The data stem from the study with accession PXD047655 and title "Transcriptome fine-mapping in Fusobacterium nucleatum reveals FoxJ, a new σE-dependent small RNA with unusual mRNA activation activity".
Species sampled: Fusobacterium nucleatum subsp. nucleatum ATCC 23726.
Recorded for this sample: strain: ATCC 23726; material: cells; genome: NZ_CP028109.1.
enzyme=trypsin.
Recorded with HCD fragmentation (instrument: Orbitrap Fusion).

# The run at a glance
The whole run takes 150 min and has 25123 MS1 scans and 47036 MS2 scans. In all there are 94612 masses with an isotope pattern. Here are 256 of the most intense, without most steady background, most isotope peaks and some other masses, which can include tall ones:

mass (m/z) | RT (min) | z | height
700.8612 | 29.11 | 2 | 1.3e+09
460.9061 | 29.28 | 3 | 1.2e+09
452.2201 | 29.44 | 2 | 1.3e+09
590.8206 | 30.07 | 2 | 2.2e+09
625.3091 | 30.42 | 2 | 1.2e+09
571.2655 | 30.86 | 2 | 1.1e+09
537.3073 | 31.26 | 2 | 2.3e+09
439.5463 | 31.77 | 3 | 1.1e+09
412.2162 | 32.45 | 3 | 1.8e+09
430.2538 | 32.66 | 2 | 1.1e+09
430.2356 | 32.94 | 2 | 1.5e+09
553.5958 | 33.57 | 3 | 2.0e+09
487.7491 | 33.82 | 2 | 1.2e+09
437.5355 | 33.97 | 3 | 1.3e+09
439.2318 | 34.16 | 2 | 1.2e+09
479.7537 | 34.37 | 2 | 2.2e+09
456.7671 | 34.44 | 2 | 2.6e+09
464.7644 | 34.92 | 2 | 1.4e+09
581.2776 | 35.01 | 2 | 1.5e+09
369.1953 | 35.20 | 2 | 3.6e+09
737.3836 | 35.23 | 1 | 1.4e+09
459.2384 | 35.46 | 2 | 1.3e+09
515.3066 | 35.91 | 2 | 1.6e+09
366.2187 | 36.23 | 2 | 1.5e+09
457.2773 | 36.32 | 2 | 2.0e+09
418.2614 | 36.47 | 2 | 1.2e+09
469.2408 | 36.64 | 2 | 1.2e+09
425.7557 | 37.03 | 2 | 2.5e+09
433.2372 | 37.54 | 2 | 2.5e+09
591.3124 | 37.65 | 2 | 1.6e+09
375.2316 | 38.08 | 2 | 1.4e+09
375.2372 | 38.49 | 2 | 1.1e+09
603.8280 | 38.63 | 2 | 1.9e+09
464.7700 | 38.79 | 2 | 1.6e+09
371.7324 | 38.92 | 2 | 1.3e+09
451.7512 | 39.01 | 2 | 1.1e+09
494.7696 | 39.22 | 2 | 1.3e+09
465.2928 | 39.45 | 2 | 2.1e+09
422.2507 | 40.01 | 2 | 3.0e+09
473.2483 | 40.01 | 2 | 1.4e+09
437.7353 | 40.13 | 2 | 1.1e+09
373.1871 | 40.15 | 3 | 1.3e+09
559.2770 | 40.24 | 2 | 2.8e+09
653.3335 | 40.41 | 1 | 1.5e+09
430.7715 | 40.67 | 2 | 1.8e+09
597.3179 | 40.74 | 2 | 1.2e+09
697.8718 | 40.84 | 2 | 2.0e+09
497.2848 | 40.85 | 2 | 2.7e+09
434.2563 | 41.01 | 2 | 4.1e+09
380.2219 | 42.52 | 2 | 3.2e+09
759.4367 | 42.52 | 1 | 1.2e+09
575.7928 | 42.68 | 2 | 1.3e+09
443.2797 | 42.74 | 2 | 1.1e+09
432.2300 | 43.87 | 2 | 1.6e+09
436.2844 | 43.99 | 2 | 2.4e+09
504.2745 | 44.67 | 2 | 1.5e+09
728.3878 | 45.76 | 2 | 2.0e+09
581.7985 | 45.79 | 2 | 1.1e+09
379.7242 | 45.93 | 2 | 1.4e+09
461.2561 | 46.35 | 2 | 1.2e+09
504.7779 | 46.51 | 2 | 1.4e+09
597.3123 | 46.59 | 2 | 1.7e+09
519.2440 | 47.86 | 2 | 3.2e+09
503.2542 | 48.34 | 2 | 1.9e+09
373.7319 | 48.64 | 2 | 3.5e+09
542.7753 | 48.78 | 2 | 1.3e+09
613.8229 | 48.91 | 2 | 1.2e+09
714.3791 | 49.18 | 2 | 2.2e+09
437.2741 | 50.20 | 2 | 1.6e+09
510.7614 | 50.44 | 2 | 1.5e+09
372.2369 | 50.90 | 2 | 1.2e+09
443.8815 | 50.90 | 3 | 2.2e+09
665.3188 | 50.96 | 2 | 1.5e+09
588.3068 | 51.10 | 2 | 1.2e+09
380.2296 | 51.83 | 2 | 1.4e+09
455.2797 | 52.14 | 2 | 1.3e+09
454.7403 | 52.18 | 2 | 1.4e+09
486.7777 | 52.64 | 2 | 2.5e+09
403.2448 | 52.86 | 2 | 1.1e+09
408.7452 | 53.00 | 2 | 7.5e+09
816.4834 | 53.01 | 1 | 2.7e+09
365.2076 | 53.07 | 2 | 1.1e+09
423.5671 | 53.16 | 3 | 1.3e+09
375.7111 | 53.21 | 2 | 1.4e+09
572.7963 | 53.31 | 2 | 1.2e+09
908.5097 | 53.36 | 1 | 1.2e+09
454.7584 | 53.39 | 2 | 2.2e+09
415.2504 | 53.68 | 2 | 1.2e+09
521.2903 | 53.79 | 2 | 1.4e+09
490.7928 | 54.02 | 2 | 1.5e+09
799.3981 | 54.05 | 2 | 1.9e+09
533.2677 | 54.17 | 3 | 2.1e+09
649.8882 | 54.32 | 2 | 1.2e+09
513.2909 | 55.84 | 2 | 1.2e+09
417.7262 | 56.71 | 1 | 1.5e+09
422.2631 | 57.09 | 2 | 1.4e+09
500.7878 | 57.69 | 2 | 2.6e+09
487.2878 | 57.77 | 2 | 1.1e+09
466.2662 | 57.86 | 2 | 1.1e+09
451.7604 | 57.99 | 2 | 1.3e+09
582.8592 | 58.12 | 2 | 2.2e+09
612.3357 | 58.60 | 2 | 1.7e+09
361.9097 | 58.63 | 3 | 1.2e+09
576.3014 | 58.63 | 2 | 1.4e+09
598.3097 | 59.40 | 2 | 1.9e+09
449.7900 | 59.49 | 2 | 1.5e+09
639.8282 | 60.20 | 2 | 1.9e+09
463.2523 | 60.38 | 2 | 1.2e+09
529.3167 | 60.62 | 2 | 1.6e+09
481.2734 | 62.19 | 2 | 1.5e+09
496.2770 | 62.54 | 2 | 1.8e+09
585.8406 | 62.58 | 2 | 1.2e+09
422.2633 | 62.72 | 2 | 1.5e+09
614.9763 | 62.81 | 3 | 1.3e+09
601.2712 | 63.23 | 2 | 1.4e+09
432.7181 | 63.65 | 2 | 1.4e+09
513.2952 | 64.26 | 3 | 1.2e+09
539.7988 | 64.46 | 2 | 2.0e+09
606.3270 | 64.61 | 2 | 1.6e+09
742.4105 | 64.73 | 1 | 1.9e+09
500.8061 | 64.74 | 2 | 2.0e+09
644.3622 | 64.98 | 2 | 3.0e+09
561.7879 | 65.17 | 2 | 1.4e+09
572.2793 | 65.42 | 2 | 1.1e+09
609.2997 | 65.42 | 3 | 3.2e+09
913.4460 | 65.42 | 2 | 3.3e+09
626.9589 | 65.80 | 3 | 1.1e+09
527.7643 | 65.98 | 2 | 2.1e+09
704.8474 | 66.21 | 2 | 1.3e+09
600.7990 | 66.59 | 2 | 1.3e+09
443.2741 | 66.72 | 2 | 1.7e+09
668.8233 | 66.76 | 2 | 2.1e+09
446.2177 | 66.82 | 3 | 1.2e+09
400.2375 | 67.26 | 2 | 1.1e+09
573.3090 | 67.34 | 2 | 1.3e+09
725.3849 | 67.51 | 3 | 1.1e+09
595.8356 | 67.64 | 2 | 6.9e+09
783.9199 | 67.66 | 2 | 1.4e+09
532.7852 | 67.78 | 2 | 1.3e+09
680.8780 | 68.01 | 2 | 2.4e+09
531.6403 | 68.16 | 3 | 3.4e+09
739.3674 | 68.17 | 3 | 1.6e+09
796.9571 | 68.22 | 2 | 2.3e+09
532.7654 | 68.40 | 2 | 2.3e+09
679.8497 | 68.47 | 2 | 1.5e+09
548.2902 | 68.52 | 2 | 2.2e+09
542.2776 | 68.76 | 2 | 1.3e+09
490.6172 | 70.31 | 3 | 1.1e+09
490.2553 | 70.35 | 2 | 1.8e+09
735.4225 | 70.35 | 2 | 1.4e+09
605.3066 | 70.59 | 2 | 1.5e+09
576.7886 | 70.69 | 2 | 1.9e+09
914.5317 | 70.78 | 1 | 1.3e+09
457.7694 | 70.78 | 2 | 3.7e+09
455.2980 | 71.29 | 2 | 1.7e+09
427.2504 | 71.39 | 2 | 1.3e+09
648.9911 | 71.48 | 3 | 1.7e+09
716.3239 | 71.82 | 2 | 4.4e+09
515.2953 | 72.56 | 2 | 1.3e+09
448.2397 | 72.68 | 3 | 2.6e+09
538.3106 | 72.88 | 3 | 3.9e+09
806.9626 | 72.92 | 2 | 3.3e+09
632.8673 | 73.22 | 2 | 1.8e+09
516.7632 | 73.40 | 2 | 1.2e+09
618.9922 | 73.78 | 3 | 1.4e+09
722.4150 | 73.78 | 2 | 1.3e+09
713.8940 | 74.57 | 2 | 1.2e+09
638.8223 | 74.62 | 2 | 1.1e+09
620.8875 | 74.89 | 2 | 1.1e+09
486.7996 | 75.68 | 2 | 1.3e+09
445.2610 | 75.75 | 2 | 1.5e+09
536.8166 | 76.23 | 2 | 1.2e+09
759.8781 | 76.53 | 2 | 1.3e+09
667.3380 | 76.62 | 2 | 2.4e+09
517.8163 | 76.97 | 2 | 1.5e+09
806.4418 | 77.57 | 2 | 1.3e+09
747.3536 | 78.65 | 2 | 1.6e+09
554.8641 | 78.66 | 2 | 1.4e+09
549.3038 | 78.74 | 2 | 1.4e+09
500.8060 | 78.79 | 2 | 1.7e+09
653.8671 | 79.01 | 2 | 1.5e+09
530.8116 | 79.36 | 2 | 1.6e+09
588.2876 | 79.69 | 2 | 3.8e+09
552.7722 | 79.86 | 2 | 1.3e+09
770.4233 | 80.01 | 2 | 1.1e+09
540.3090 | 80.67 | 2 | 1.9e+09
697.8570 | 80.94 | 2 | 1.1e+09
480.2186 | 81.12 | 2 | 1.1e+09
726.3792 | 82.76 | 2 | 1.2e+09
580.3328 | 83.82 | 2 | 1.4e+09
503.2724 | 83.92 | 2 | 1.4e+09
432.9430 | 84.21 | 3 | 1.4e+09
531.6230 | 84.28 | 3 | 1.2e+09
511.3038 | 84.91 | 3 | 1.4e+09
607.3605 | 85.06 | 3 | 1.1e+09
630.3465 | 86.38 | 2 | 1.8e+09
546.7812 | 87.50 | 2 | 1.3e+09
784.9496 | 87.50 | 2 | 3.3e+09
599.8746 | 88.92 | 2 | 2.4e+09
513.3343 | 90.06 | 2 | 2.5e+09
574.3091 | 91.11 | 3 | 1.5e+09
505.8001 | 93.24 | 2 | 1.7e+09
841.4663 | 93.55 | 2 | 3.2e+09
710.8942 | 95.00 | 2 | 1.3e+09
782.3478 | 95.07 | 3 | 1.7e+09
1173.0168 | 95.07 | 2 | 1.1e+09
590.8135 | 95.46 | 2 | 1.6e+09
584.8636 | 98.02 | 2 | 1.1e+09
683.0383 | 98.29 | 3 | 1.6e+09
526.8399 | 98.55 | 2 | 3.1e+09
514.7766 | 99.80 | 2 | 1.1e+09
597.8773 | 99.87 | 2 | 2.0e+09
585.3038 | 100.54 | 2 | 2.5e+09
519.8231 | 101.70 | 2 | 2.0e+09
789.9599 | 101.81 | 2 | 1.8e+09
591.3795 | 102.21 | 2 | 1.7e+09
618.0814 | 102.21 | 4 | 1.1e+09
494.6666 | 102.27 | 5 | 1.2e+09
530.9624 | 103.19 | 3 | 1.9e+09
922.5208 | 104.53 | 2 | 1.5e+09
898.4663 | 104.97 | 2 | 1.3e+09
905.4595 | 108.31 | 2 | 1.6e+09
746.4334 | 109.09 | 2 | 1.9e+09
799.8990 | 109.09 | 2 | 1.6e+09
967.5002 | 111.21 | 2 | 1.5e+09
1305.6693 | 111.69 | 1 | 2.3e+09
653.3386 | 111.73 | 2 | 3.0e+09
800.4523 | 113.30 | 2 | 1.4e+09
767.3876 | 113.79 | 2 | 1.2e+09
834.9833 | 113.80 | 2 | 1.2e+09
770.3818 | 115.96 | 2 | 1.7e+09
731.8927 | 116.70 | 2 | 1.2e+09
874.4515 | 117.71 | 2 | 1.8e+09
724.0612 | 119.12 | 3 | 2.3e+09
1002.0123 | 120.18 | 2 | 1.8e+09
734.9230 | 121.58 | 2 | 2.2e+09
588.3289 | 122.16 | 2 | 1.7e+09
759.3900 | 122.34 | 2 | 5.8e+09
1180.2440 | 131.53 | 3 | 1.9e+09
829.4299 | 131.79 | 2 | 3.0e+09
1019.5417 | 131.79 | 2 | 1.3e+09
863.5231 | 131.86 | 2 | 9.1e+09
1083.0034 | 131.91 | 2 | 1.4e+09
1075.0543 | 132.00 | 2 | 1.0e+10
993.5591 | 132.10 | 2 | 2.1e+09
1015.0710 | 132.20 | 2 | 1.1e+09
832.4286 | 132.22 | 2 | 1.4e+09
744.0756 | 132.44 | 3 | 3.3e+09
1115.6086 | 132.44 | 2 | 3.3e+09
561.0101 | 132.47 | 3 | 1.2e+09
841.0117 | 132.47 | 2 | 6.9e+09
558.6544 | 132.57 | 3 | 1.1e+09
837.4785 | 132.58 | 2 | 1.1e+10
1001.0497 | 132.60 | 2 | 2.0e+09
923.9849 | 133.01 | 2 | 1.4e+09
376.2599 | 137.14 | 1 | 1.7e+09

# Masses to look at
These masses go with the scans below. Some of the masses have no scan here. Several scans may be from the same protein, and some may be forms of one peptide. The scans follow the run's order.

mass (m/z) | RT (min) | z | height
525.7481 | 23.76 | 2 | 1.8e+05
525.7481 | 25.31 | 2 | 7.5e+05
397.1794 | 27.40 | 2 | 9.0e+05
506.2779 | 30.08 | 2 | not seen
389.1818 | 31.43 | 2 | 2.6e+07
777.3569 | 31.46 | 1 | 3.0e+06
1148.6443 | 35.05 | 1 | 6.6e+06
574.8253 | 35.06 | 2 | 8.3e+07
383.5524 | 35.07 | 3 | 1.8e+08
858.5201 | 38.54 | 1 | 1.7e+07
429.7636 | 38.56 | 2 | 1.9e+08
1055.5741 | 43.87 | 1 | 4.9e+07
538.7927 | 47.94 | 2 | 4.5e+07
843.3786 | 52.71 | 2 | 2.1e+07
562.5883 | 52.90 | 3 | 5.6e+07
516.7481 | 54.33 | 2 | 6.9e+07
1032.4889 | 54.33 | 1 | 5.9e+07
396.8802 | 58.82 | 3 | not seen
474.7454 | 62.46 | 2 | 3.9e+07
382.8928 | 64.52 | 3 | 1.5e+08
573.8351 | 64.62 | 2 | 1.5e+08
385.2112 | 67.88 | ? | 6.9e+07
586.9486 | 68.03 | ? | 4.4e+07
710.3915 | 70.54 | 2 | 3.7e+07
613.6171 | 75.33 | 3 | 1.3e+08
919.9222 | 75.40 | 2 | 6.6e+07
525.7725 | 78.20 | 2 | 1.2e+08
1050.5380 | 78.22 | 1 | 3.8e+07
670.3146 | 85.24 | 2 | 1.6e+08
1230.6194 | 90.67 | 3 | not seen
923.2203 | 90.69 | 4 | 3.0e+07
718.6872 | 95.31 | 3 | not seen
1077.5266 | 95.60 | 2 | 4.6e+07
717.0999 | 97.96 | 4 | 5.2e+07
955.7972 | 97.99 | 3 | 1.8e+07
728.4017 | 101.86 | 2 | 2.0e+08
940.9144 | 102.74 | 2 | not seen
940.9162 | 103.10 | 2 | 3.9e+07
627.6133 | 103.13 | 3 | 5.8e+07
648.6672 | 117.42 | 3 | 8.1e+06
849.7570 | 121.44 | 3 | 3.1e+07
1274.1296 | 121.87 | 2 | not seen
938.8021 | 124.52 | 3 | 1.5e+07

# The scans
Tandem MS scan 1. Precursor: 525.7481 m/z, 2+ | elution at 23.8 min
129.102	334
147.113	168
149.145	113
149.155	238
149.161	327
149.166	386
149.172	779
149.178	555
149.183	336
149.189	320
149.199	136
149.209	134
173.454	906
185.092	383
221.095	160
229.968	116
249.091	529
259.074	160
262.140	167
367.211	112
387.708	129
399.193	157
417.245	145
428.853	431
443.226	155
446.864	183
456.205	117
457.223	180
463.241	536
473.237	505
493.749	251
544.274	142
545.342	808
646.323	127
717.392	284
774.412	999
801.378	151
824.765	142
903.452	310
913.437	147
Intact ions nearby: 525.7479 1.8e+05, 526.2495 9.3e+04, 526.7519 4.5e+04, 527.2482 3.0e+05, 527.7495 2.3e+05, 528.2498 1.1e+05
Candidate peptides:
  M[Oxidation]EGGDLREK - 0.99
What each peak is:
y7	774.41
y4	545.34
a2	249.09
y1-H2O	129.10
y8	903.45
y6	717.39
prec-CH4SO++	493.75
y1	147.11
b2-H2O	259.07
y8-H2O++	443.23
y7++	387.71

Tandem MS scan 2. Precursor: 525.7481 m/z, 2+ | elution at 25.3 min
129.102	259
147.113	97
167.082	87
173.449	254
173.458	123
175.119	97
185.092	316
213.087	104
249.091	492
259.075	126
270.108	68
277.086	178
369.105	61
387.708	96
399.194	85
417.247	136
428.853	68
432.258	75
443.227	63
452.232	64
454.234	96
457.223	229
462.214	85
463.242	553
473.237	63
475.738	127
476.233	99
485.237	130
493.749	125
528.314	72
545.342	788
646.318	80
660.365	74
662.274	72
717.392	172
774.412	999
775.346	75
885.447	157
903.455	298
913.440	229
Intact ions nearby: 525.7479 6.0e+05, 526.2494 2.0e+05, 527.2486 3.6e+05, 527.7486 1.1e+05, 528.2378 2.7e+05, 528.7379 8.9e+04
The same precursor as scan 1, but 2 min later. The peaks in common include that scan's y1, y4, y6, y7, y7++ and y8.
Candidate peptides:
  M[Oxidation]EGGDLREK - 0.99
What each peak is:
y7	774.41
y4	545.34
a2	249.09
y8	903.46
y1-H2O	129.10
b2	277.09
y6	717.39
y8-H2O	885.45
b2-H2O	259.08
prec-CH4SO++	493.75
b2-CH4SO	213.09
y1	147.11
y7++	387.71
y3	432.26
b7	775.35
y5	660.37
y4-NH3	528.31
b3-CH4SO	270.11
y8++	452.23
y8-H2O++	443.23

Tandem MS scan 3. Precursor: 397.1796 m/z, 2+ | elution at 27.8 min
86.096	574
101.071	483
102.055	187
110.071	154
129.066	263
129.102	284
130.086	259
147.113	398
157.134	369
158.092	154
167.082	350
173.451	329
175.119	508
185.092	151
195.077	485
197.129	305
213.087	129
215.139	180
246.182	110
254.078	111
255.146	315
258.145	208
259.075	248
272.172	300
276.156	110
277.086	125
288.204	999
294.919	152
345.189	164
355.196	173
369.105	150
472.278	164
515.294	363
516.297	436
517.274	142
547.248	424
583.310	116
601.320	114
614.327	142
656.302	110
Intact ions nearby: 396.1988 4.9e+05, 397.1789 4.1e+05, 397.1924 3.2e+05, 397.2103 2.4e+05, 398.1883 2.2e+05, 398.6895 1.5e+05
Relative to scan 2, this peptide measures about 257.14 Da lighter. Recurring here: scan 2's b2. Shifted by that mass: scan 2's y3 to 175.12 (y1 here), y4 to 288.20 (y2 here), y7 to 517.27 (y5 here).
Candidate peptides:
  M[Oxidation]EGGDLR - 0.98
What each peak is:
y2	288.20
L/I immonium	86.10
y1	175.12
b2-H2O	259.08
E immonium	102.06
y1-NH3	158.09
y5	517.27
b2-CH4SO	213.09
b2	277.09

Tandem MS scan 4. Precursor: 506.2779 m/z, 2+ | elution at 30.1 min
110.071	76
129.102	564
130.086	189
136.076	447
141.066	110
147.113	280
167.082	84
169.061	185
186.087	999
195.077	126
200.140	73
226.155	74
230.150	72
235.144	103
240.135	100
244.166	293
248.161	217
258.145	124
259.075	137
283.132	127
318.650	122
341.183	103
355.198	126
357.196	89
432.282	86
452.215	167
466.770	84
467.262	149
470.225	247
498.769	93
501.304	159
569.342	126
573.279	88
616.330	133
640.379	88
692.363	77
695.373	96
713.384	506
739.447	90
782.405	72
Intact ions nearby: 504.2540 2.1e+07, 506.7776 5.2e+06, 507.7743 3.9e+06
Candidate peptides:
  ANLPN[Deamidated]KEPK - 0.99
What each peak is:
b2	186.09
y1-H2O	129.10
y6	713.38
y2	244.17
y1	147.11
int(PN[Deamidated]KE)	470.23
y1-NH3	130.09
b2-NH3	169.06
y4	501.30
y5	616.33
y3-H2O	355.20
int(KE)	258.15
int(PN[Deamidated]K)	341.18
int(KE-H2O)	240.14
y6-H2O	695.37
y6++	357.20
y2-H2O	226.16
int(KE-CO)	230.15

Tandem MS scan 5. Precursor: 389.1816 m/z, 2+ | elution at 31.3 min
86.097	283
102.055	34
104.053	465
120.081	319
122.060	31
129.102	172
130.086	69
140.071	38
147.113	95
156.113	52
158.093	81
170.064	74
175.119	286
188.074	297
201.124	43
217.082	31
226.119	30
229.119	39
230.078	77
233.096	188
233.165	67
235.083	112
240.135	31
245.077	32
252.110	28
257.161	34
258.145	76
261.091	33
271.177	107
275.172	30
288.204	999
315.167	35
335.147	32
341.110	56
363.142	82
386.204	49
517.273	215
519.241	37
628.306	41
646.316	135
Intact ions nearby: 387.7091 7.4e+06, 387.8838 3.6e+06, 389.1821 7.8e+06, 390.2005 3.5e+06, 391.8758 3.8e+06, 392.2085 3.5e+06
Against scan 3, this peptide measures about 16.00 Da lighter. Recurring here: that scan's y1, y2 and y5. Moved by the same mass: scan 3's b2 to 261.09.
Candidate peptides:
  MEGGDLR - 0.98
What each peak is:
y2	288.20
M immonium	104.05
y1	175.12
L/I immonium	86.10
y5	517.27
a2	233.10
y6	646.32
y2-NH3	271.18
y1-NH3	158.09
int(GGD)	230.08
y3-NH3	386.20
int(DL-CO)	201.12
y6-H2O	628.31
int(DL)	229.12
E immonium	102.06
b2	261.09

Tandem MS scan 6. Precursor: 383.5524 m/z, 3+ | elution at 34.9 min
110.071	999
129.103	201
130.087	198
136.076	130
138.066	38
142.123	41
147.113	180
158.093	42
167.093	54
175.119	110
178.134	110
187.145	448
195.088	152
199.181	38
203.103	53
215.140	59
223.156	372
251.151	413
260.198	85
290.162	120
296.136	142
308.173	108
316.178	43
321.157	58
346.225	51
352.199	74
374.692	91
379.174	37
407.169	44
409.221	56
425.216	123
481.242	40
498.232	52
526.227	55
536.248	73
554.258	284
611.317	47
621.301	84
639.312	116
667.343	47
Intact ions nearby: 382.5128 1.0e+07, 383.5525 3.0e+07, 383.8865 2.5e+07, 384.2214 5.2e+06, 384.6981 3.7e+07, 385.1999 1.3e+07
Candidate peptides:
  HLTETGHILK - 0.99
What each peak is:
H immonium	110.07
y3++	187.15
b2	251.15
a2	223.16
y1-H2O	129.10
y1-NH3	130.09
y1	147.11
int(GH)	195.09
int(TGH)	296.14
b6	639.31
int(GHI)	308.17
y2	260.20
b6-H2O	621.30
b3	352.20
int(LT)	215.14
int(TGHI)	409.22
int(GH-CO)	167.09
a6	611.32
b4	481.24

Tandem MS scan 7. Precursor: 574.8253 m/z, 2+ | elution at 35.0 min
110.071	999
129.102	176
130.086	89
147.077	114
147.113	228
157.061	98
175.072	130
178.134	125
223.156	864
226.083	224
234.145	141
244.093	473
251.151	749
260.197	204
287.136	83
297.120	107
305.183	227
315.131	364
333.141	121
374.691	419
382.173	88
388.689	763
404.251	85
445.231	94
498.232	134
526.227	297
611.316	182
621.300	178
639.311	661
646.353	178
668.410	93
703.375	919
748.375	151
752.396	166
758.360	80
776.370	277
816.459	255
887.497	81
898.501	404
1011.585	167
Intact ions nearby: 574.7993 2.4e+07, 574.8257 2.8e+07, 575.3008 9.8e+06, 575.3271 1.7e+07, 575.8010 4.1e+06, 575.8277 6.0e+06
The same neutral mass as scan 6, at another charge and at about the same time. Recurring here: that scan's b2, b6, y1 and y2.
Candidate peptides:
  HLTETGHILK - 0.99
What each peak is:
H immonium	110.07
a2	223.16
b7++	388.69
b2	251.15
b6	639.31
y8	898.50
b7	776.37
y1	147.11
y2	260.20
a6	611.32
b6-H2O	621.30
y1-H2O	129.10
y9	1011.59
a7	748.38
b8++	445.23
y6	668.41
y1-NH3	130.09
b7-H2O	758.36
Probably co-isolated: SSSALGAGNVASK (2+), giving b2 175.07, y2 234.15, y3 305.18, b4 333.14, y4 404.25, y7 646.35, y8 703.38, y9 816.46, y10 887.50

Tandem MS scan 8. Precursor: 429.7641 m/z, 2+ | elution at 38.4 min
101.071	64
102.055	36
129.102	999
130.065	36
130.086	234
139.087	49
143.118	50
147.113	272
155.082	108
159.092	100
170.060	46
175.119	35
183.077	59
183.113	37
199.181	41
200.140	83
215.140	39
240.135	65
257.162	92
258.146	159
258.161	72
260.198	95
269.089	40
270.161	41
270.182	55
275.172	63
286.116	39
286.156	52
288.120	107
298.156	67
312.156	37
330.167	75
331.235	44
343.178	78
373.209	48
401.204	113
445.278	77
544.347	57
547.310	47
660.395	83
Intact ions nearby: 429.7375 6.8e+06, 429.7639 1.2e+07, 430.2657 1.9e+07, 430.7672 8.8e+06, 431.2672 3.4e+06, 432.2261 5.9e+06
Candidate peptides:
  KWVGIQK - 0.98
What each peak is:
y1-H2O	129.10
y1	147.11
y1-NH3	130.09
y2-NH3	258.15
W immonium	159.09
y2-H2O	257.16
int(WVG)	343.18
y4	445.28
b2-NH3	298.16
Q immonium	101.07
y2	275.17
y5	544.35
int(VGI)	270.18

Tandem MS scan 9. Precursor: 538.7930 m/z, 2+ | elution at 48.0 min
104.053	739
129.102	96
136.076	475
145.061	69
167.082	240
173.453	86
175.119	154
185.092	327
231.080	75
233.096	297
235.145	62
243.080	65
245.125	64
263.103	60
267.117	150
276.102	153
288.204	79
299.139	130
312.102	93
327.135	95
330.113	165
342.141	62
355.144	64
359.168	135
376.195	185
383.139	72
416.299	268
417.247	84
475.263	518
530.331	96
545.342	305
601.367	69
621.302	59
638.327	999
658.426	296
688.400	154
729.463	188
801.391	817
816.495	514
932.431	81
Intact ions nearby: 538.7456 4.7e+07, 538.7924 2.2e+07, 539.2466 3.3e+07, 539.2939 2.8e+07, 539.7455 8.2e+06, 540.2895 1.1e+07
Candidate peptides:
  EMSALEIRK - 0.99
What each peak is:
M immonium	104.05
y7	816.50
y4	545.34
a2	233.10
y5	658.43
y3	416.30
y6	729.46
b3-H2O	330.11
y1-H2O	129.10
b2-H2O	243.08
Probably co-isolated: SGMYYVNSR (2+), giving b2 145.06, y1 175.12, b3 276.10, y3 376.20, y4 475.26, y5 638.33, y6 801.39, y7 932.43

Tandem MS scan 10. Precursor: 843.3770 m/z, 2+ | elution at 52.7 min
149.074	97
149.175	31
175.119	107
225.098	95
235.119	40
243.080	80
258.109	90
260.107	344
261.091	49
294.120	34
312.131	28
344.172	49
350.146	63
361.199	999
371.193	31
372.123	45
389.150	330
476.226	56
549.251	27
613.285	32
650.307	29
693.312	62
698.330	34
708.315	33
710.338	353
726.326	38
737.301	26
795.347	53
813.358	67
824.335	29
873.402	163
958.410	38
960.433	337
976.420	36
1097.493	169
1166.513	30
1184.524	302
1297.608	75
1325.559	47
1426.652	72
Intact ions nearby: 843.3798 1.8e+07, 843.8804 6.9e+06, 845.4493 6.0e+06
Candidate peptides:
  MQEISHSYPHDWR - 0.99
What each peak is:
y2	361.20
y5	710.34
b2	260.11
y7	960.43
b3	389.15
y9	1184.52
y8	1097.49
y6	873.40
y1	175.12
int(SH)	225.10
int(QE)	258.11
b2-NH3	243.08
y10	1297.61
y11	1426.65
b7	813.36
int(PHD)	350.15
y5-NH3	693.31
y3	476.23
b7-H2O	795.35
y2-NH3	344.17
b11	1325.56
b3-NH3	372.12
int(PH)	235.12
b6	726.33
b8-H2O	958.41
b8	976.42
int(SHS-H2O)	294.12
a6	698.33
b6-H2O	708.32
y4	613.29
int(QEI)	371.19
y9-H2O	1166.51
int(SHS)	312.13
y8++	549.25

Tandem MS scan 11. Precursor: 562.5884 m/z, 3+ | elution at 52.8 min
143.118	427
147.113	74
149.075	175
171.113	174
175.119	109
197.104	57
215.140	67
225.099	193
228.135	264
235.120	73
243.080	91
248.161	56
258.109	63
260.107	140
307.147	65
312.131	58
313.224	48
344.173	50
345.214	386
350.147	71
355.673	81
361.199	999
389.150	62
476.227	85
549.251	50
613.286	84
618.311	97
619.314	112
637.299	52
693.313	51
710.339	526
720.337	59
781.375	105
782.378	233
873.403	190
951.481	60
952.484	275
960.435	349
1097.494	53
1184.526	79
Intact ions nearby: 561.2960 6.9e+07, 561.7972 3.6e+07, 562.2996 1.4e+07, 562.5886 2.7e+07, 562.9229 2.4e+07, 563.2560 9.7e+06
Same neutral mass as scan 10, in a different charge state and at about the same time. Recurring here: that scan's y3, y4, y5, y6, y7, y8, y8++ and y9.
Candidate peptides:
  MQEISHSYPHDWR - 0.99
What each peak is:
y2	361.20
y5	710.34
y7	960.44
int(SH)	225.10
y6	873.40
b2	260.11
y1	175.12
b2-NH3	243.08
y3	476.23
y4	613.29
y5++	355.67
y9	1184.53
int(PH)	235.12
int(PHD)	350.15
y4++	307.15
int(QE)	258.11
b3	389.15
int(SHS)	312.13
int(SH-CO)	197.10
y8	1097.49
y5-NH3	693.31
y8++	549.25
y2-NH3	344.17

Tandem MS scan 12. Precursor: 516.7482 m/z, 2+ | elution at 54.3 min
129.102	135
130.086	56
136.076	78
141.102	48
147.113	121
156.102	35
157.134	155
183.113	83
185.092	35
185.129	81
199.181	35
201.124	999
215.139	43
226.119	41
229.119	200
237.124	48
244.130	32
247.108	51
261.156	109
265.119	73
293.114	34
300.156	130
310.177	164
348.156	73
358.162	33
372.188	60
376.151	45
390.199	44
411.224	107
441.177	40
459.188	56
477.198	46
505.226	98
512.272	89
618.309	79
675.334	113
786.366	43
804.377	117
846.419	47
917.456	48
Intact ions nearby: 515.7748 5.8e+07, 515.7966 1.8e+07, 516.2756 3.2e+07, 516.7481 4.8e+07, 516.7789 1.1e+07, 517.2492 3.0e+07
Candidate peptides:
  DLEYTTYK - 0.99
What each peak is:
a2	201.12
b2	229.12
y2	310.18
y1-H2O	129.10
y1	147.11
y6	804.38
y5	675.33
y3	411.22
y4	512.27
Y immonium	136.08
int(YT)	265.12
y1-NH3	130.09
int(YT-H2O)	247.11
y7	917.46
int(YT-CO)	237.12
y6-H2O	786.37
int(EY)	293.11
b3	358.16

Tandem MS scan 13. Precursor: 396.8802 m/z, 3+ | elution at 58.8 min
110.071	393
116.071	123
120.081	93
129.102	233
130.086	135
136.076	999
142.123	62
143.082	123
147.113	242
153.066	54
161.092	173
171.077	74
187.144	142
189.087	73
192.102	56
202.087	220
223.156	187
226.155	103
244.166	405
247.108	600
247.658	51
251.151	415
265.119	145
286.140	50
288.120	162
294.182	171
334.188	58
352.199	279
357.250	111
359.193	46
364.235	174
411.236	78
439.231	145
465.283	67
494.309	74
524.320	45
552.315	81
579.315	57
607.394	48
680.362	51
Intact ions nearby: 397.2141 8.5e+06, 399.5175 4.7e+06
Candidate peptides:
  EYTSTLHLPK - 0.99
What each peak is:
Y immonium	136.08
y2	244.17
H immonium	110.07
int(TLH)	352.20
y1	147.11
y1-H2O	129.10
int(LHL)	364.24
int(STLH)	439.23
a2	265.12
y1-NH3	130.09
y3	357.25
y2-H2O	226.16
y4	494.31
int(TLHL)	465.28
int(TLH-H2O)	334.19
y4++	247.66
y5	607.39

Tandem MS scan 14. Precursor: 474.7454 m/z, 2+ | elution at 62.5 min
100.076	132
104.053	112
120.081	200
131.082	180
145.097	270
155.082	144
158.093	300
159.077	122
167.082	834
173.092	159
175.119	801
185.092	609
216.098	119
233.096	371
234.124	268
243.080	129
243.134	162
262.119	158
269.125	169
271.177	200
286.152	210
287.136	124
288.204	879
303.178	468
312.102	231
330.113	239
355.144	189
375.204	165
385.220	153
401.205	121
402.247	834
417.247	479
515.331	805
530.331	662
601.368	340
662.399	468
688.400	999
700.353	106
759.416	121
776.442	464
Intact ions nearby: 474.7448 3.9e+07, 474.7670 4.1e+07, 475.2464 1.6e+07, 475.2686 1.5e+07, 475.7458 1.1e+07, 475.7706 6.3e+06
Compared with scan 9, this peptide measures about 128.10 Da lighter. Shifted by that mass: that scan's y3 to 288.20 (y2 here), y4 to 417.25 (y3 here), y5 to 530.33 (y4 here), y6 to 601.37 (y5 here), y7 to 688.40 (y6 here).
Candidate peptides:
  EMSALEIR - 0.99
What each peak is:
y6	688.40
y2	288.20
y1	175.12
y4	530.33
y3	417.25
a2	233.10
y5	601.37
y1-NH3	158.09
b3-H2O	330.11
y2-NH3	271.18
int(SA-CO)	131.08
int(LE)	243.13
b2-H2O	243.08
int(SA)	159.08
int(SALE)	401.21
M immonium	104.05
Probably co-isolated: ATNFLVGAR (2+), giving b2 173.09, b3 287.14, y3 303.18, y4 402.25, y5 515.33, y6 662.40, y7 776.44

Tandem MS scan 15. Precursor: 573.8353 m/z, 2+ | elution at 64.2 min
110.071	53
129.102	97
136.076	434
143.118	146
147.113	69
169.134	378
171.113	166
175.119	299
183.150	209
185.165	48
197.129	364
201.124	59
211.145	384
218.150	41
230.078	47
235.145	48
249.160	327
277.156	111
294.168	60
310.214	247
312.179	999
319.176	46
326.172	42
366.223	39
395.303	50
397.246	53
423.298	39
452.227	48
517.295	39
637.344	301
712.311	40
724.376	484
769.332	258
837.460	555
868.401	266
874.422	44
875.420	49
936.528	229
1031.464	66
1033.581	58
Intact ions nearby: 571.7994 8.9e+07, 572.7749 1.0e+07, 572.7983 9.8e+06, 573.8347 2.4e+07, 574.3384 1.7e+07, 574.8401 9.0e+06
Candidate peptides:
  LPVISPIDHR - 0.50
  IPVISPIDHR - 0.50
Leucine and isoleucine cannot be told apart here.
What each peak is under the best match:
y2	312.18
y7	837.46
y6	724.38
b2	211.15
int(PV-CO)	169.13
int(PV)	197.13
y5	637.34
y1	175.12
b3	310.21
y8	936.53
a2	183.15
y2-H2O	294.17
int(IS)	201.12
y9	1033.58
int(PVIS)	397.25
H immonium	110.07
a4	395.30
y5++	319.18
int(PID)	326.17
b4	423.30
y9++	517.30

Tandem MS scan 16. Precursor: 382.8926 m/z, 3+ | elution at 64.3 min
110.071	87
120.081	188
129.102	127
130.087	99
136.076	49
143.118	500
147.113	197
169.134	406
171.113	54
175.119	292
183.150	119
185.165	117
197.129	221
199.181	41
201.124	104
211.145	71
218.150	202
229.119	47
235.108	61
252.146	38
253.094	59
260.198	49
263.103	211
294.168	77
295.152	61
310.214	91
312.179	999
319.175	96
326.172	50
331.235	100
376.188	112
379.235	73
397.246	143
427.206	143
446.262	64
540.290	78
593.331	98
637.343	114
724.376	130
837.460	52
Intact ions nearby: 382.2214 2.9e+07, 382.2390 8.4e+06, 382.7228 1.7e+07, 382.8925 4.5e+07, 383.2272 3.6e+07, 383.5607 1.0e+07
Candidate peptides:
  LPVISPIDHR - 0.50
  IPVISPIDHR - 0.50
Leucine and isoleucine cannot be told apart here.
What each peak is under the best match:
y2	312.18
int(PV-CO)	169.13
y1	175.12
int(PV)	197.13
int(PVIS)	397.25
y3	427.21
y6	724.38
a2	183.15
y5	637.34
int(IS)	201.12
y5++	319.18
b3	310.21
H immonium	110.07
y4	540.29
y2-H2O	294.17
b2	211.15
y2-NH3	295.15
int(DH)	253.09
y7	837.46
int(PID)	326.17
int(ID)	229.12

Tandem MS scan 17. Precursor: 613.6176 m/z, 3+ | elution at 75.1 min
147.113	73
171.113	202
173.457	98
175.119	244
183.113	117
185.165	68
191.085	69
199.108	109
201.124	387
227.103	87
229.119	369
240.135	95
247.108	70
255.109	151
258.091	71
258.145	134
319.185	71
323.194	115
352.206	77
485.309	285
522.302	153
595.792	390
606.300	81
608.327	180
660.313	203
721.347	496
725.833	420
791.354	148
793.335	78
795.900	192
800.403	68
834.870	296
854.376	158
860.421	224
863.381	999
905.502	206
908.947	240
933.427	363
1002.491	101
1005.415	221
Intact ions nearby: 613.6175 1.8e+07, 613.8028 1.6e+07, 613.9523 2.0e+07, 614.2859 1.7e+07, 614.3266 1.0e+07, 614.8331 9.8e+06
Candidate peptides:
  IGSMMETRPDWC[Carbamidomethyl]ISR - 0.99
What each peak is:
y14++	863.38
y5	721.35
y11++	725.83
y9++	595.79
int(IS)	201.12
y7	933.43
y13++	834.87
y1	175.12
y10++	660.31
b2	171.11
y14-H2O++	854.38
y12++	791.35
b3	258.15
int(IS-H2O)	183.11
b3-H2O	240.14

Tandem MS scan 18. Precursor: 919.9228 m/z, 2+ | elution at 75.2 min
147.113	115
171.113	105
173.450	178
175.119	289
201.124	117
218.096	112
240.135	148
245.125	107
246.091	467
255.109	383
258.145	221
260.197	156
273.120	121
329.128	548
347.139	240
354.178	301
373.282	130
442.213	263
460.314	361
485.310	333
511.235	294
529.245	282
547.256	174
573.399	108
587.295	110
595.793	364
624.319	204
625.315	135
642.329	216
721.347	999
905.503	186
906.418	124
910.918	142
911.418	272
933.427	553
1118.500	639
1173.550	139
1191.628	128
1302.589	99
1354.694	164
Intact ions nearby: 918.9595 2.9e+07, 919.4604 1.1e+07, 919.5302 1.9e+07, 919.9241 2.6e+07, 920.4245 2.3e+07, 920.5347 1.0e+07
Same neutral mass as scan 17, in a different charge state and at about the same time. The peaks in common include scan 17's b2, b3, y1, y5, y7 and y9++.
Candidate peptides:
  IGSMMETRPDWC[Carbamidomethyl]ISR - 0.90
What each peak is:
y5	721.35
b10	1118.50
y7	933.43
y9++	595.79
y1	175.12
prec-NH3++	911.42
b3	258.15
b3-H2O	240.14
prec-H2O++	910.92
y9-NH3	1173.55
b8	906.42
int(IS)	201.12
y2-NH3	245.13
b2	171.11
y10-NH3	1302.59

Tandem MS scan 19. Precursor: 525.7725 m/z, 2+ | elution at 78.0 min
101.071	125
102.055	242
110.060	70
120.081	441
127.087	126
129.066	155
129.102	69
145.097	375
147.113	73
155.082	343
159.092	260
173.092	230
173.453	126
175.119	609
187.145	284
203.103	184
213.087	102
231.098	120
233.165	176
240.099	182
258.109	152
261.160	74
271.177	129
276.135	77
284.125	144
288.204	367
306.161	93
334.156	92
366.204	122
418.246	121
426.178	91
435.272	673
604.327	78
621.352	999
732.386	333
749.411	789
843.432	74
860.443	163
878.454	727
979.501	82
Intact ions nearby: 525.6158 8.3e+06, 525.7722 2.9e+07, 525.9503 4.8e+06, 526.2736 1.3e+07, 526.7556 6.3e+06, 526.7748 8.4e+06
Candidate peptides:
  ATEQWFIR - 0.99
What each peak is:
y4	621.35
y5	749.41
y6	878.45
y3	435.27
y1	175.12
F immonium	120.08
a2	145.10
y2	288.20
b2-H2O	155.08
y5-NH3	732.39
W immonium	159.09
E immonium	102.06
b2	173.09
int(TE-CO)	203.10
int(EQ-H2O)	240.10
int(FI-CO)	233.17
y6-H2O	860.44
int(EQ)	258.11
b3-H2O	284.13
y2-NH3	271.18
Q immonium	101.07
y3-NH3	418.25
int(TE)	231.10
int(TE-H2O)	213.09
int(WF-CO)	306.16
int(WF)	334.16
y7	979.50
y4-NH3	604.33
int(FI)	261.16

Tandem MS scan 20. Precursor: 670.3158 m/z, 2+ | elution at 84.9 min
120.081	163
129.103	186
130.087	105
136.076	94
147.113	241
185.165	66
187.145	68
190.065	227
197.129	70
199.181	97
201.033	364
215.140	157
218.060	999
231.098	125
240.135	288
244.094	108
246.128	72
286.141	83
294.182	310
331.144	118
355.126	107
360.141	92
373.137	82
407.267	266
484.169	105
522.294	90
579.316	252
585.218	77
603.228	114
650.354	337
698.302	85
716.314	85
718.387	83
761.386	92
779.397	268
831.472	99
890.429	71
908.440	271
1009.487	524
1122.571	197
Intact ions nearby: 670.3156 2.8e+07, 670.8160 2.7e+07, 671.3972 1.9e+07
Candidate peptides:
  GC[Carbamidomethyl]LTEEAGDLFK - 0.99
What each peak is:
b2	218.06
y9	1009.49
y6	650.35
y2	294.18
y8	908.44
y7	779.40
y3	407.27
y5	579.32
y1	147.11
a2	190.07
y10	1122.57
y1-H2O	129.10
F immonium	120.08
int(LT)	215.14
int(TE)	231.10
b3	331.14
int(AGD)	244.09
y1-NH3	130.09
y7-H2O	761.39
int(TEE)	360.14
y4	522.29
int(GDL)	286.14
int(EAGD)	373.14
y8-H2O	890.43
int(LT-H2O)	197.13
int(LT-CO)	187.15

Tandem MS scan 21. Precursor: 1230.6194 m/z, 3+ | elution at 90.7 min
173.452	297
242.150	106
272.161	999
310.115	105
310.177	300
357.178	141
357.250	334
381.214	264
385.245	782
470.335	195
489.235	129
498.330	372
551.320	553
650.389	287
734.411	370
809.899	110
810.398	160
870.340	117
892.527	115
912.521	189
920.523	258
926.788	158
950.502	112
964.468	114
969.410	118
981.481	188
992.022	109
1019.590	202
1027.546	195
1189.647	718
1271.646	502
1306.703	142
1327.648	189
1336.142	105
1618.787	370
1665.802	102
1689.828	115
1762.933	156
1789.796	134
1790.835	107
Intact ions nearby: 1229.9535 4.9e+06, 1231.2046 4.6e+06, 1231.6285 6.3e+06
Candidate peptides:
  TGLIILGDHVTADAGTGAVHTAPGHGQDDYVVGLAYK - 0.90
What each peak is:
b3	272.16
b4	385.25
y5	551.32
b5	498.33
y15	1618.79
a4	357.25
y2	310.18
y6	650.39
y3	381.21
b9	920.52
b10	1019.59
a5	470.34
y9	1027.55
y8	912.52
y12	1327.65
y15++ 13C	810.40
b19	1762.93
b13	1306.70
a9	892.53
y16	1689.83
y18++	964.47
b20++	950.50
y15++	809.90
b21-H2O++	992.02
int(GLA)	242.15
int(GDH)	310.12
y27++	1336.14

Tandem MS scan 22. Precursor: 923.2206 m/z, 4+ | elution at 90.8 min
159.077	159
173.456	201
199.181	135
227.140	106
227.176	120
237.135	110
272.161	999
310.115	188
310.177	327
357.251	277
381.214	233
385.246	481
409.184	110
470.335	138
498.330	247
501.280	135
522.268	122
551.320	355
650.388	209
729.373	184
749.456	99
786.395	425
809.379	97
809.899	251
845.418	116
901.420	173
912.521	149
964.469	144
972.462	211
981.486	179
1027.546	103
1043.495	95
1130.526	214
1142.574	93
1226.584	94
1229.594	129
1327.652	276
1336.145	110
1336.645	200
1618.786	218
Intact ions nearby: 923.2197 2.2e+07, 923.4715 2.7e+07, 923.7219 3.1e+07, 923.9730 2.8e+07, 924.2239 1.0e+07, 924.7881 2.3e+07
The same neutral mass as scan 21, in a different charge state and at about the same time. Recurring here: that scan's y6, y8, y9, y12, y15, y15++, y18++ and y27++.
Candidate peptides:
  TGLIILGDHVTADAGTGAVHTAPGHGQDDYVVGLAYK - 0.90
What each peak is:
b3	272.16
b4	385.25
y5	551.32
y2	310.18
a4	357.25
y12	1327.65
y15++	809.90
b5	498.33
y3	381.21
y15	1618.79
y6	650.39
y27++ 13C	1336.65
int(GDH)	310.12
b2	159.08
y8	912.52
y18++	964.47
a5	470.34
int(LI-CO)	199.18
int(LI)	227.18
y16++	845.42
int(HV)	237.14
int(GDHV)	409.18
y27++	1336.15
y9	1027.55
y7	749.46
y10	1142.57

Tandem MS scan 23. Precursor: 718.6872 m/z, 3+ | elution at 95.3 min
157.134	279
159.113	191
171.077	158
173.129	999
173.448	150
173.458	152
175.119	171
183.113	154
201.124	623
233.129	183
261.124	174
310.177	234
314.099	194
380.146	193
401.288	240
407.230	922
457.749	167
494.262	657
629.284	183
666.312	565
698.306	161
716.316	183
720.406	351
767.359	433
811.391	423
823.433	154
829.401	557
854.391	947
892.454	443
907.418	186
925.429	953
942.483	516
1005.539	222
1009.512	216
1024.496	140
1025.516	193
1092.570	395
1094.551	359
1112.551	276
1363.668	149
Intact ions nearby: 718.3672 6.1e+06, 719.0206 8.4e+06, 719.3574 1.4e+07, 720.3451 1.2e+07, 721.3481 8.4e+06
Candidate peptides:
  GWFHTSLLTSVASTGDSPYK - 0.99
What each peak is:
int(SL-CO)	173.13
y9	925.43
y8	854.39
y3	407.23
y4	494.26
int(SL)	201.12
y6	666.31
b7	829.40
b8	942.48
y7	767.36
b7-H2O	811.39
b10-H2O	1112.55
y2	310.18
b9-H2O	1025.52
y9-H2O	907.42
b6	716.32
int(PY-CO)	233.13
b5	629.28
int(PY)	261.12
b6-H2O	698.31
int(SL-H2O)	183.11
y10	1024.50

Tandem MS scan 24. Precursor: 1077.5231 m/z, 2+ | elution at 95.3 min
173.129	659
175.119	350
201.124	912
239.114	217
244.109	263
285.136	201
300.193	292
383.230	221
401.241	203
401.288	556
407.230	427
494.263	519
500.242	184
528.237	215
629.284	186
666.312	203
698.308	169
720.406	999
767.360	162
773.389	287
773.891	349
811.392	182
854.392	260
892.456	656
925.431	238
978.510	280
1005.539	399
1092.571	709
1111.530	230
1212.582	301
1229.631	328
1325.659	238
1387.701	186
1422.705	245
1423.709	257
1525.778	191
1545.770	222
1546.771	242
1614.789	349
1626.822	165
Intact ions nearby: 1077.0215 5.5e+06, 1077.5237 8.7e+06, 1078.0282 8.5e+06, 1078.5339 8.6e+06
Same neutral mass as scan 23, at another charge and at about the same time. Shared peaks include scan 23's b5, y3, y4, y6, y7, y8 and y9.
Candidate peptides:
  GWFHTSLLTSVASTGDSPYK - 0.90
What each peak is:
y4	494.26
y3	407.23
b15++ 13C	773.89
b11	1229.63
y12	1212.58
b15++	773.39
b2	244.11
y8	854.39
b15 13C	1546.77
y13	1325.66
y9	925.43
y11	1111.53
b15	1545.77
b4	528.24
y6	666.31
int(LTSV)	401.24
y15	1525.78
b13	1387.70
b5	629.28
a4	500.24
b7-H2O	811.39
b6-H2O	698.31
y16	1626.82
y7	767.36

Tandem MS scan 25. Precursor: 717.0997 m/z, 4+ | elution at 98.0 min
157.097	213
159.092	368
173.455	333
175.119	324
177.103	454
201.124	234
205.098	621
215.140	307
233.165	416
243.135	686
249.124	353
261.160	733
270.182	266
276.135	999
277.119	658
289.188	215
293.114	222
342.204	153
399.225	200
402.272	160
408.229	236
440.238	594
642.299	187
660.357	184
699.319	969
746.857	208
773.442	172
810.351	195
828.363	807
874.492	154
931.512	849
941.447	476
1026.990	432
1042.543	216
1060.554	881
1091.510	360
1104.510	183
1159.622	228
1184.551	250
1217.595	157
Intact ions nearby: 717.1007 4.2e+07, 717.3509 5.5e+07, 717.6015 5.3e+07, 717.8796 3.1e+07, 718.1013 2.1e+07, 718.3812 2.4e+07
Candidate peptides:
  GVLEVWEGLHRPC[Carbamidomethyl]DLYLEGSDQHR - 0.99
What each peak is:
y6	699.32
y7	828.36
y3	440.24
y8	941.45
y17++	1026.99
W immonium	159.09
y18++	1091.51
y1	175.12
b3	270.18
y19++	1184.55
b2	157.10
b4	399.23
y7-H2O	810.35
y5	642.30
y9	1104.51
y10	1217.60
int(VLE)	342.20
Probably co-isolated: GFAVEGTLEEIAAK (2+), giving b2 205.10, b3 276.14, y3 289.19, y4 402.27, y6 660.36, y7 773.44, y8 874.49, y9 931.51, y10 1060.55, y11 1159.62

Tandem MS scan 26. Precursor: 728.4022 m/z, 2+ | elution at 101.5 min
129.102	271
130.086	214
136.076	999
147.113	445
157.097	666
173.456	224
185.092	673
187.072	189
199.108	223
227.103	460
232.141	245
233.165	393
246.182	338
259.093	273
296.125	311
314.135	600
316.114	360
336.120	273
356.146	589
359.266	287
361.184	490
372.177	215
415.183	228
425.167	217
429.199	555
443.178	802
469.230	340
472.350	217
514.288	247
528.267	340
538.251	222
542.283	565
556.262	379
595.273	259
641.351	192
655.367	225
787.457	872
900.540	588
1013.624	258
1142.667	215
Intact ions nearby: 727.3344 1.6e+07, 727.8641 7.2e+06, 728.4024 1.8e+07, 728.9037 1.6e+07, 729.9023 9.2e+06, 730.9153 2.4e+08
Candidate peptides:
  SPEELIGEELLVK - 0.99
What each peak is:
y7	787.46
b4	443.18
b2	185.09
a2	157.10
b3	314.14
int(PEE)	356.15
y8	900.54
int(IGEE)	429.20
int(PE)	227.10
y1	147.11
b5	556.26
int(GEE)	316.11
a5	528.27
int(PEEL)	469.23
y2	246.18
b3-H2O	296.13
y3	359.27
int(EE)	259.09
y1-H2O	129.10
y9	1013.62
a4	415.18
int(PE-CO)	199.11
b5-H2O	538.25
b4-H2O	425.17
y4	472.35
y10	1142.67
int(EEL)	372.18
y1-NH3	130.09
int(GE)	187.07

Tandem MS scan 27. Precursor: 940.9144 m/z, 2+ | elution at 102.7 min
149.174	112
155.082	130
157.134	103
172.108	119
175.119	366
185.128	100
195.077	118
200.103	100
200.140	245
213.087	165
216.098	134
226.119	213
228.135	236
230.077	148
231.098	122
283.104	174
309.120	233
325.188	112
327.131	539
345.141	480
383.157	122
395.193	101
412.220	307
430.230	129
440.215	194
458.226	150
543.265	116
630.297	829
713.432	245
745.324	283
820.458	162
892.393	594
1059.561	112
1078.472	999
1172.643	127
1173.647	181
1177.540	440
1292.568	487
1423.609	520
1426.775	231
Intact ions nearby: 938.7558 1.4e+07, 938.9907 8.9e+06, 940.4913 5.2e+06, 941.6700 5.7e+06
Candidate peptides:
  ETNIMDVWFDSGSSHR - 0.99
What each peak is:
y9	1078.47
y6	630.30
y8	892.39
b3-H2O	327.13
y12	1423.61
y11	1292.57
b3	345.14
y10	1177.54
y1	175.12
y7	745.32
int(NI-CO)	200.14
int(NI)	228.14
b4-H2O	440.22
b2-H2O	213.09
b4	458.23
int(TN)	216.10
a4	430.23
b2	231.10
y5	543.27

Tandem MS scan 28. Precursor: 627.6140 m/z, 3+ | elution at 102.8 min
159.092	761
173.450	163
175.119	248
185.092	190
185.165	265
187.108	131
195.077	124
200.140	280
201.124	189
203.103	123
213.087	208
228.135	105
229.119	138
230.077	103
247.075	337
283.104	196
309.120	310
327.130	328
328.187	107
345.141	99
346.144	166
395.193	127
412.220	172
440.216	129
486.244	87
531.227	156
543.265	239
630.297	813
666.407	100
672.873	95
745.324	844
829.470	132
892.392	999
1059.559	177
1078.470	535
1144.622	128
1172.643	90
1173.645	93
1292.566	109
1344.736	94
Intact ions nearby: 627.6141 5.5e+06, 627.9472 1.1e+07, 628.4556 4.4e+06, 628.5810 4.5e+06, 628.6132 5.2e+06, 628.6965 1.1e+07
Same neutral mass as scan 27, in a different charge state and at about the same time. Shared peaks include scan 27's b3, y1, y5, y6, y7, y8, y9 and y11.
Candidate peptides:
  ETNIMDVWFDSGSSHR - 0.99
What each peak is:
y8	892.39
y7	745.32
y6	630.30
W immonium	159.09
y9	1078.47
int(MD)	247.08
b3-H2O	327.13
int(NI-CO)	200.14
y1	175.12
y5	543.27
b2-H2O	213.09
int(MDV)	346.14
y9-NH3++	531.23
b4-H2O	440.22
a2	203.10
y11	1292.57
int(NI)	228.14
b3	345.14
y4	486.24
Probably co-isolated: NDVDYVITEYGIAHLR (3+), giving b2 230.08, y6 666.41, y7 829.47, y9 1059.56, y10 1172.64

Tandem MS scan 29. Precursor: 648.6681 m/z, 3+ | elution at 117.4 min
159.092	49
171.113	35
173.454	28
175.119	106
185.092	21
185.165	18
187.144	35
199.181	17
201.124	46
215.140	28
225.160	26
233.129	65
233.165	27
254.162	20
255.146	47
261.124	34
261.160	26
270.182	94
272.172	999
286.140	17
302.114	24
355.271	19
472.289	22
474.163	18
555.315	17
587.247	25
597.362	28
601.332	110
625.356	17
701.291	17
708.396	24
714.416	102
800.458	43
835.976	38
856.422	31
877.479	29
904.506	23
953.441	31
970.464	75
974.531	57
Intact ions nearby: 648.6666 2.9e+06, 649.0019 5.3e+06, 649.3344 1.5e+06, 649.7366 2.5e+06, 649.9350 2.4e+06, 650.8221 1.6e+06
Candidate peptides:
  LGVLGDWDNPYLTLDPR - 0.99
What each peak is:
y2	272.17
y5	601.33
y1	175.12
y6	714.42
b3	270.18
b9	970.46
int(PY-CO)	233.13
y8	974.53
W immonium	159.09
y2-NH3	255.15
b2	171.11
int(LT-CO)	187.14
int(PY)	261.12
b8	856.42
b9-NH3	953.44
y7	877.48
int(LT)	215.14
int(DW)	302.11
y2-H2O	254.16
int(GDWD)	474.16
b6	555.32
int(LGD)	286.14

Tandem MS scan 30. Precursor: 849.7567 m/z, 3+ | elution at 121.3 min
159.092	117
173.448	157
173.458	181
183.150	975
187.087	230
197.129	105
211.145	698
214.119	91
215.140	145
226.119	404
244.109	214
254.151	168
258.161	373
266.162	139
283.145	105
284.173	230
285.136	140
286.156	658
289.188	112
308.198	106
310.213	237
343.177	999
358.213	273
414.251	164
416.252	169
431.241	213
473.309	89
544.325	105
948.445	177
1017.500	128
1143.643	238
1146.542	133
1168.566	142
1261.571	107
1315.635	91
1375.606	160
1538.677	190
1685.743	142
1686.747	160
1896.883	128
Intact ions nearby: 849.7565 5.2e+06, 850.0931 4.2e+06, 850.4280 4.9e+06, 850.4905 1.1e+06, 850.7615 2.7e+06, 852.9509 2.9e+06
Candidate peptides:
  VWGVPIPIFYNDETNEEIFHK - 0.99
What each peak is:
b3	343.18
b2	286.16
a2	258.16
int(PIF)	358.21
int(VPI)	310.21
y2	284.17
y3	431.24
y12	1538.68
y15++	948.45
int(GVP)	254.15
y13 13C	1686.75
y11	1375.61
y13	1685.74
y2-H2O	266.16
y9	1146.54
y8	1017.50
W immonium	159.09
y10	1261.57
int(PIP)	308.20
y4	544.33

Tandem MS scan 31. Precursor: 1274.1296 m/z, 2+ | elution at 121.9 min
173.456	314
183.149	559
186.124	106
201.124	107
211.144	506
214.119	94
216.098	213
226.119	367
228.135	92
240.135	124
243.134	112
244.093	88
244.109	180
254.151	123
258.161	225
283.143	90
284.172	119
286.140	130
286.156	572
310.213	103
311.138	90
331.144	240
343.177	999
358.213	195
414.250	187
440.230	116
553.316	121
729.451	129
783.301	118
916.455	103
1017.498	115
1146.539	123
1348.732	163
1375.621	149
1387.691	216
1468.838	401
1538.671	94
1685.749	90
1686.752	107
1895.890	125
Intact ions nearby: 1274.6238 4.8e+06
Same neutral mass as scan 30, at another charge. Recurring here: that scan's b2, b3, y2, y8, y9, y11, y12 and y13.
Candidate peptides:
  VWGVPIPIFYNDETNEEIFHK - 0.99
What each peak is:
b3	343.18
b2	286.16
a2	258.16
int(PIF)	358.21
y11	1375.62
y15	1895.89
int(GVP)	254.15
y9	1146.54
y2	284.17
int(WGVP)	440.23
y8	1017.50
y13 13C	1686.75
y7	916.46
int(VPI)	310.21
y12	1538.67
y13	1685.75

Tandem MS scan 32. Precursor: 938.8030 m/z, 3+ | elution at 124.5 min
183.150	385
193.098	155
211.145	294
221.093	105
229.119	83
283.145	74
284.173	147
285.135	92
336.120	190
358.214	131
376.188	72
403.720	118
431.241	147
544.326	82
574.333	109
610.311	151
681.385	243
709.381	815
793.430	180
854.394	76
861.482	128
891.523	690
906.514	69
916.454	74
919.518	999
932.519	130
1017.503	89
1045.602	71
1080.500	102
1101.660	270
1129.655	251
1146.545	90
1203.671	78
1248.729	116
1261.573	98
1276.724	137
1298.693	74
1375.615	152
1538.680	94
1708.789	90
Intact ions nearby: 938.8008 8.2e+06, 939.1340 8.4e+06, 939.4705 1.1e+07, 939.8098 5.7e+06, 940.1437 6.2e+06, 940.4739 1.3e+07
Compared with scan 30, this peptide measures about 267.14 Da heavier. Shared peaks include that scan's y2, y3, y4, y8, y9, y10, y11 and y12. Moved by the same mass: scan 30's b3 to 610.31 (b5 here).
Candidate peptides:
  [Gln->pyro-Glu]-QRVWGVPIPIFYNDETNEEIFHK - 0.99
What each peak is:
b8	919.52
b6	709.38
a8	891.52
int(PI-CO)	183.15
int(PI)	211.15
a10	1101.66
b10	1129.66
a6	681.39
y11	1375.62
b5	610.31
y3	431.24
y2	284.17
b11	1276.72
int(PIF)	358.21
b7++	403.72
a11	1248.73
y10	1261.57
y12	1538.68
int(FH)	285.14
y9	1146.55
y8	1017.50
y4	544.33
y7	916.45

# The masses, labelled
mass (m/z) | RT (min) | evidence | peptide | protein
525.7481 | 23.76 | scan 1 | M[Oxidation]EGGDLREK | ileS
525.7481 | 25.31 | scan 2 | M[Oxidation]EGGDLREK | ileS
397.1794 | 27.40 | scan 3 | M[Oxidation]EGGDLR | ileS
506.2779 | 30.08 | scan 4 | ANLPN[Deamidated]KEPK | ileS
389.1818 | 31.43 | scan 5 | MEGGDLR | ileS
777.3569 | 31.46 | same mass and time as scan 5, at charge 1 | MEGGDLR | ileS
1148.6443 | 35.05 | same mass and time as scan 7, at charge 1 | HLTETGHILK | ileS
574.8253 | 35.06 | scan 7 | HLTETGHILK | ileS
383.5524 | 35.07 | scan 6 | HLTETGHILK | ileS
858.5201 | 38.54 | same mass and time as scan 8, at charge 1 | KWVGIQK | ileS
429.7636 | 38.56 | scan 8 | KWVGIQK | ileS
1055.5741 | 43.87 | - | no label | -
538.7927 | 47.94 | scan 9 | EMSALEIRK | ileS
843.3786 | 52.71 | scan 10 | MQEISHSYPHDWR | ileS
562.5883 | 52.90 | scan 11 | MQEISHSYPHDWR | ileS
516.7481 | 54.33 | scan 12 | DLEYTTYK | ileS
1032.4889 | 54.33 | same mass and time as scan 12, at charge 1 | DLEYTTYK | ileS
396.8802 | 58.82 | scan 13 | EYTSTLHLPK | ileS
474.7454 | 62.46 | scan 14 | EMSALEIR | ileS
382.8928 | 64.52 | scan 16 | LPVISPIDHR (I or L uncertain) | ileS
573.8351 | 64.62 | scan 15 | LPVISPIDHR (I or L uncertain) | ileS
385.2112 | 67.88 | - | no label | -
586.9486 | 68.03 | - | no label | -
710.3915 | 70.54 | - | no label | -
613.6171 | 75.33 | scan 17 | IGSMMETRPDWC[Carbamidomethyl]ISR | ileS
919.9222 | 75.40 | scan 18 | IGSMMETRPDWC[Carbamidomethyl]ISR | ileS
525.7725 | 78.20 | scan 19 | ATEQWFIR | ileS
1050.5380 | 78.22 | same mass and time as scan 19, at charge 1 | ATEQWFIR | ileS
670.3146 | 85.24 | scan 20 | GC[Carbamidomethyl]LTEEAGDLFK | ileS
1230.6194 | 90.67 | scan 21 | TGLIILGDHVTADAGTGAVHTAPGHGQDDYVVGLAYK | ileS
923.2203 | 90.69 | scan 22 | TGLIILGDHVTADAGTGAVHTAPGHGQDDYVVGLAYK | ileS
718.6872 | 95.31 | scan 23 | GWFHTSLLTSVASTGDSPYK | ileS
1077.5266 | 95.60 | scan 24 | GWFHTSLLTSVASTGDSPYK | ileS
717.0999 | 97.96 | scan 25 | GVLEVWEGLHRPC[Carbamidomethyl]DLYLEGSDQHR | ileS
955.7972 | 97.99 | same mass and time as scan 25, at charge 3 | GVLEVWEGLHRPC[Carbamidomethyl]DLYLEGSDQHR | ileS
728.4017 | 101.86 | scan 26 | SPEELIGEELLVK | ileS
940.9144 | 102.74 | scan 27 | ETNIMDVWFDSGSSHR | ileS
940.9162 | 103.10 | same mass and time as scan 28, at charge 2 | ETNIMDVWFDSGSSHR | ileS
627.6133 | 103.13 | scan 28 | ETNIMDVWFDSGSSHR | ileS
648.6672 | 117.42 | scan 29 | LGVLGDWDNPYLTLDPR | ileS
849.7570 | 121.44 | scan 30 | VWGVPIPIFYNDETNEEIFHK | ileS
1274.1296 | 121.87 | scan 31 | VWGVPIPIFYNDETNEEIFHK | ileS
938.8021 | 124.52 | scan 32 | [Gln->pyro-Glu]-QRVWGVPIPIFYNDETNEEIFHK | ileS

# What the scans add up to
- Scans 1, 2, 3, 4, 5, 6, 7, 8, 9, 10, 11, 12, 13, 14, 15, 16, 17, 18, 19, 20, 21, 22, 23, 24, 25, 26, 27, 28, 29, 30, 31 and 32: 22 peptides of Isoleucine--tRNA ligase (ileS, Q8RH47). These scans cover residues 5-14, 21-29, 119-127, 135-141, 147-163, 298-305, 312-370, 384-406, 415-431, 450-487, 509-521 and 532-591 of its 933 residues.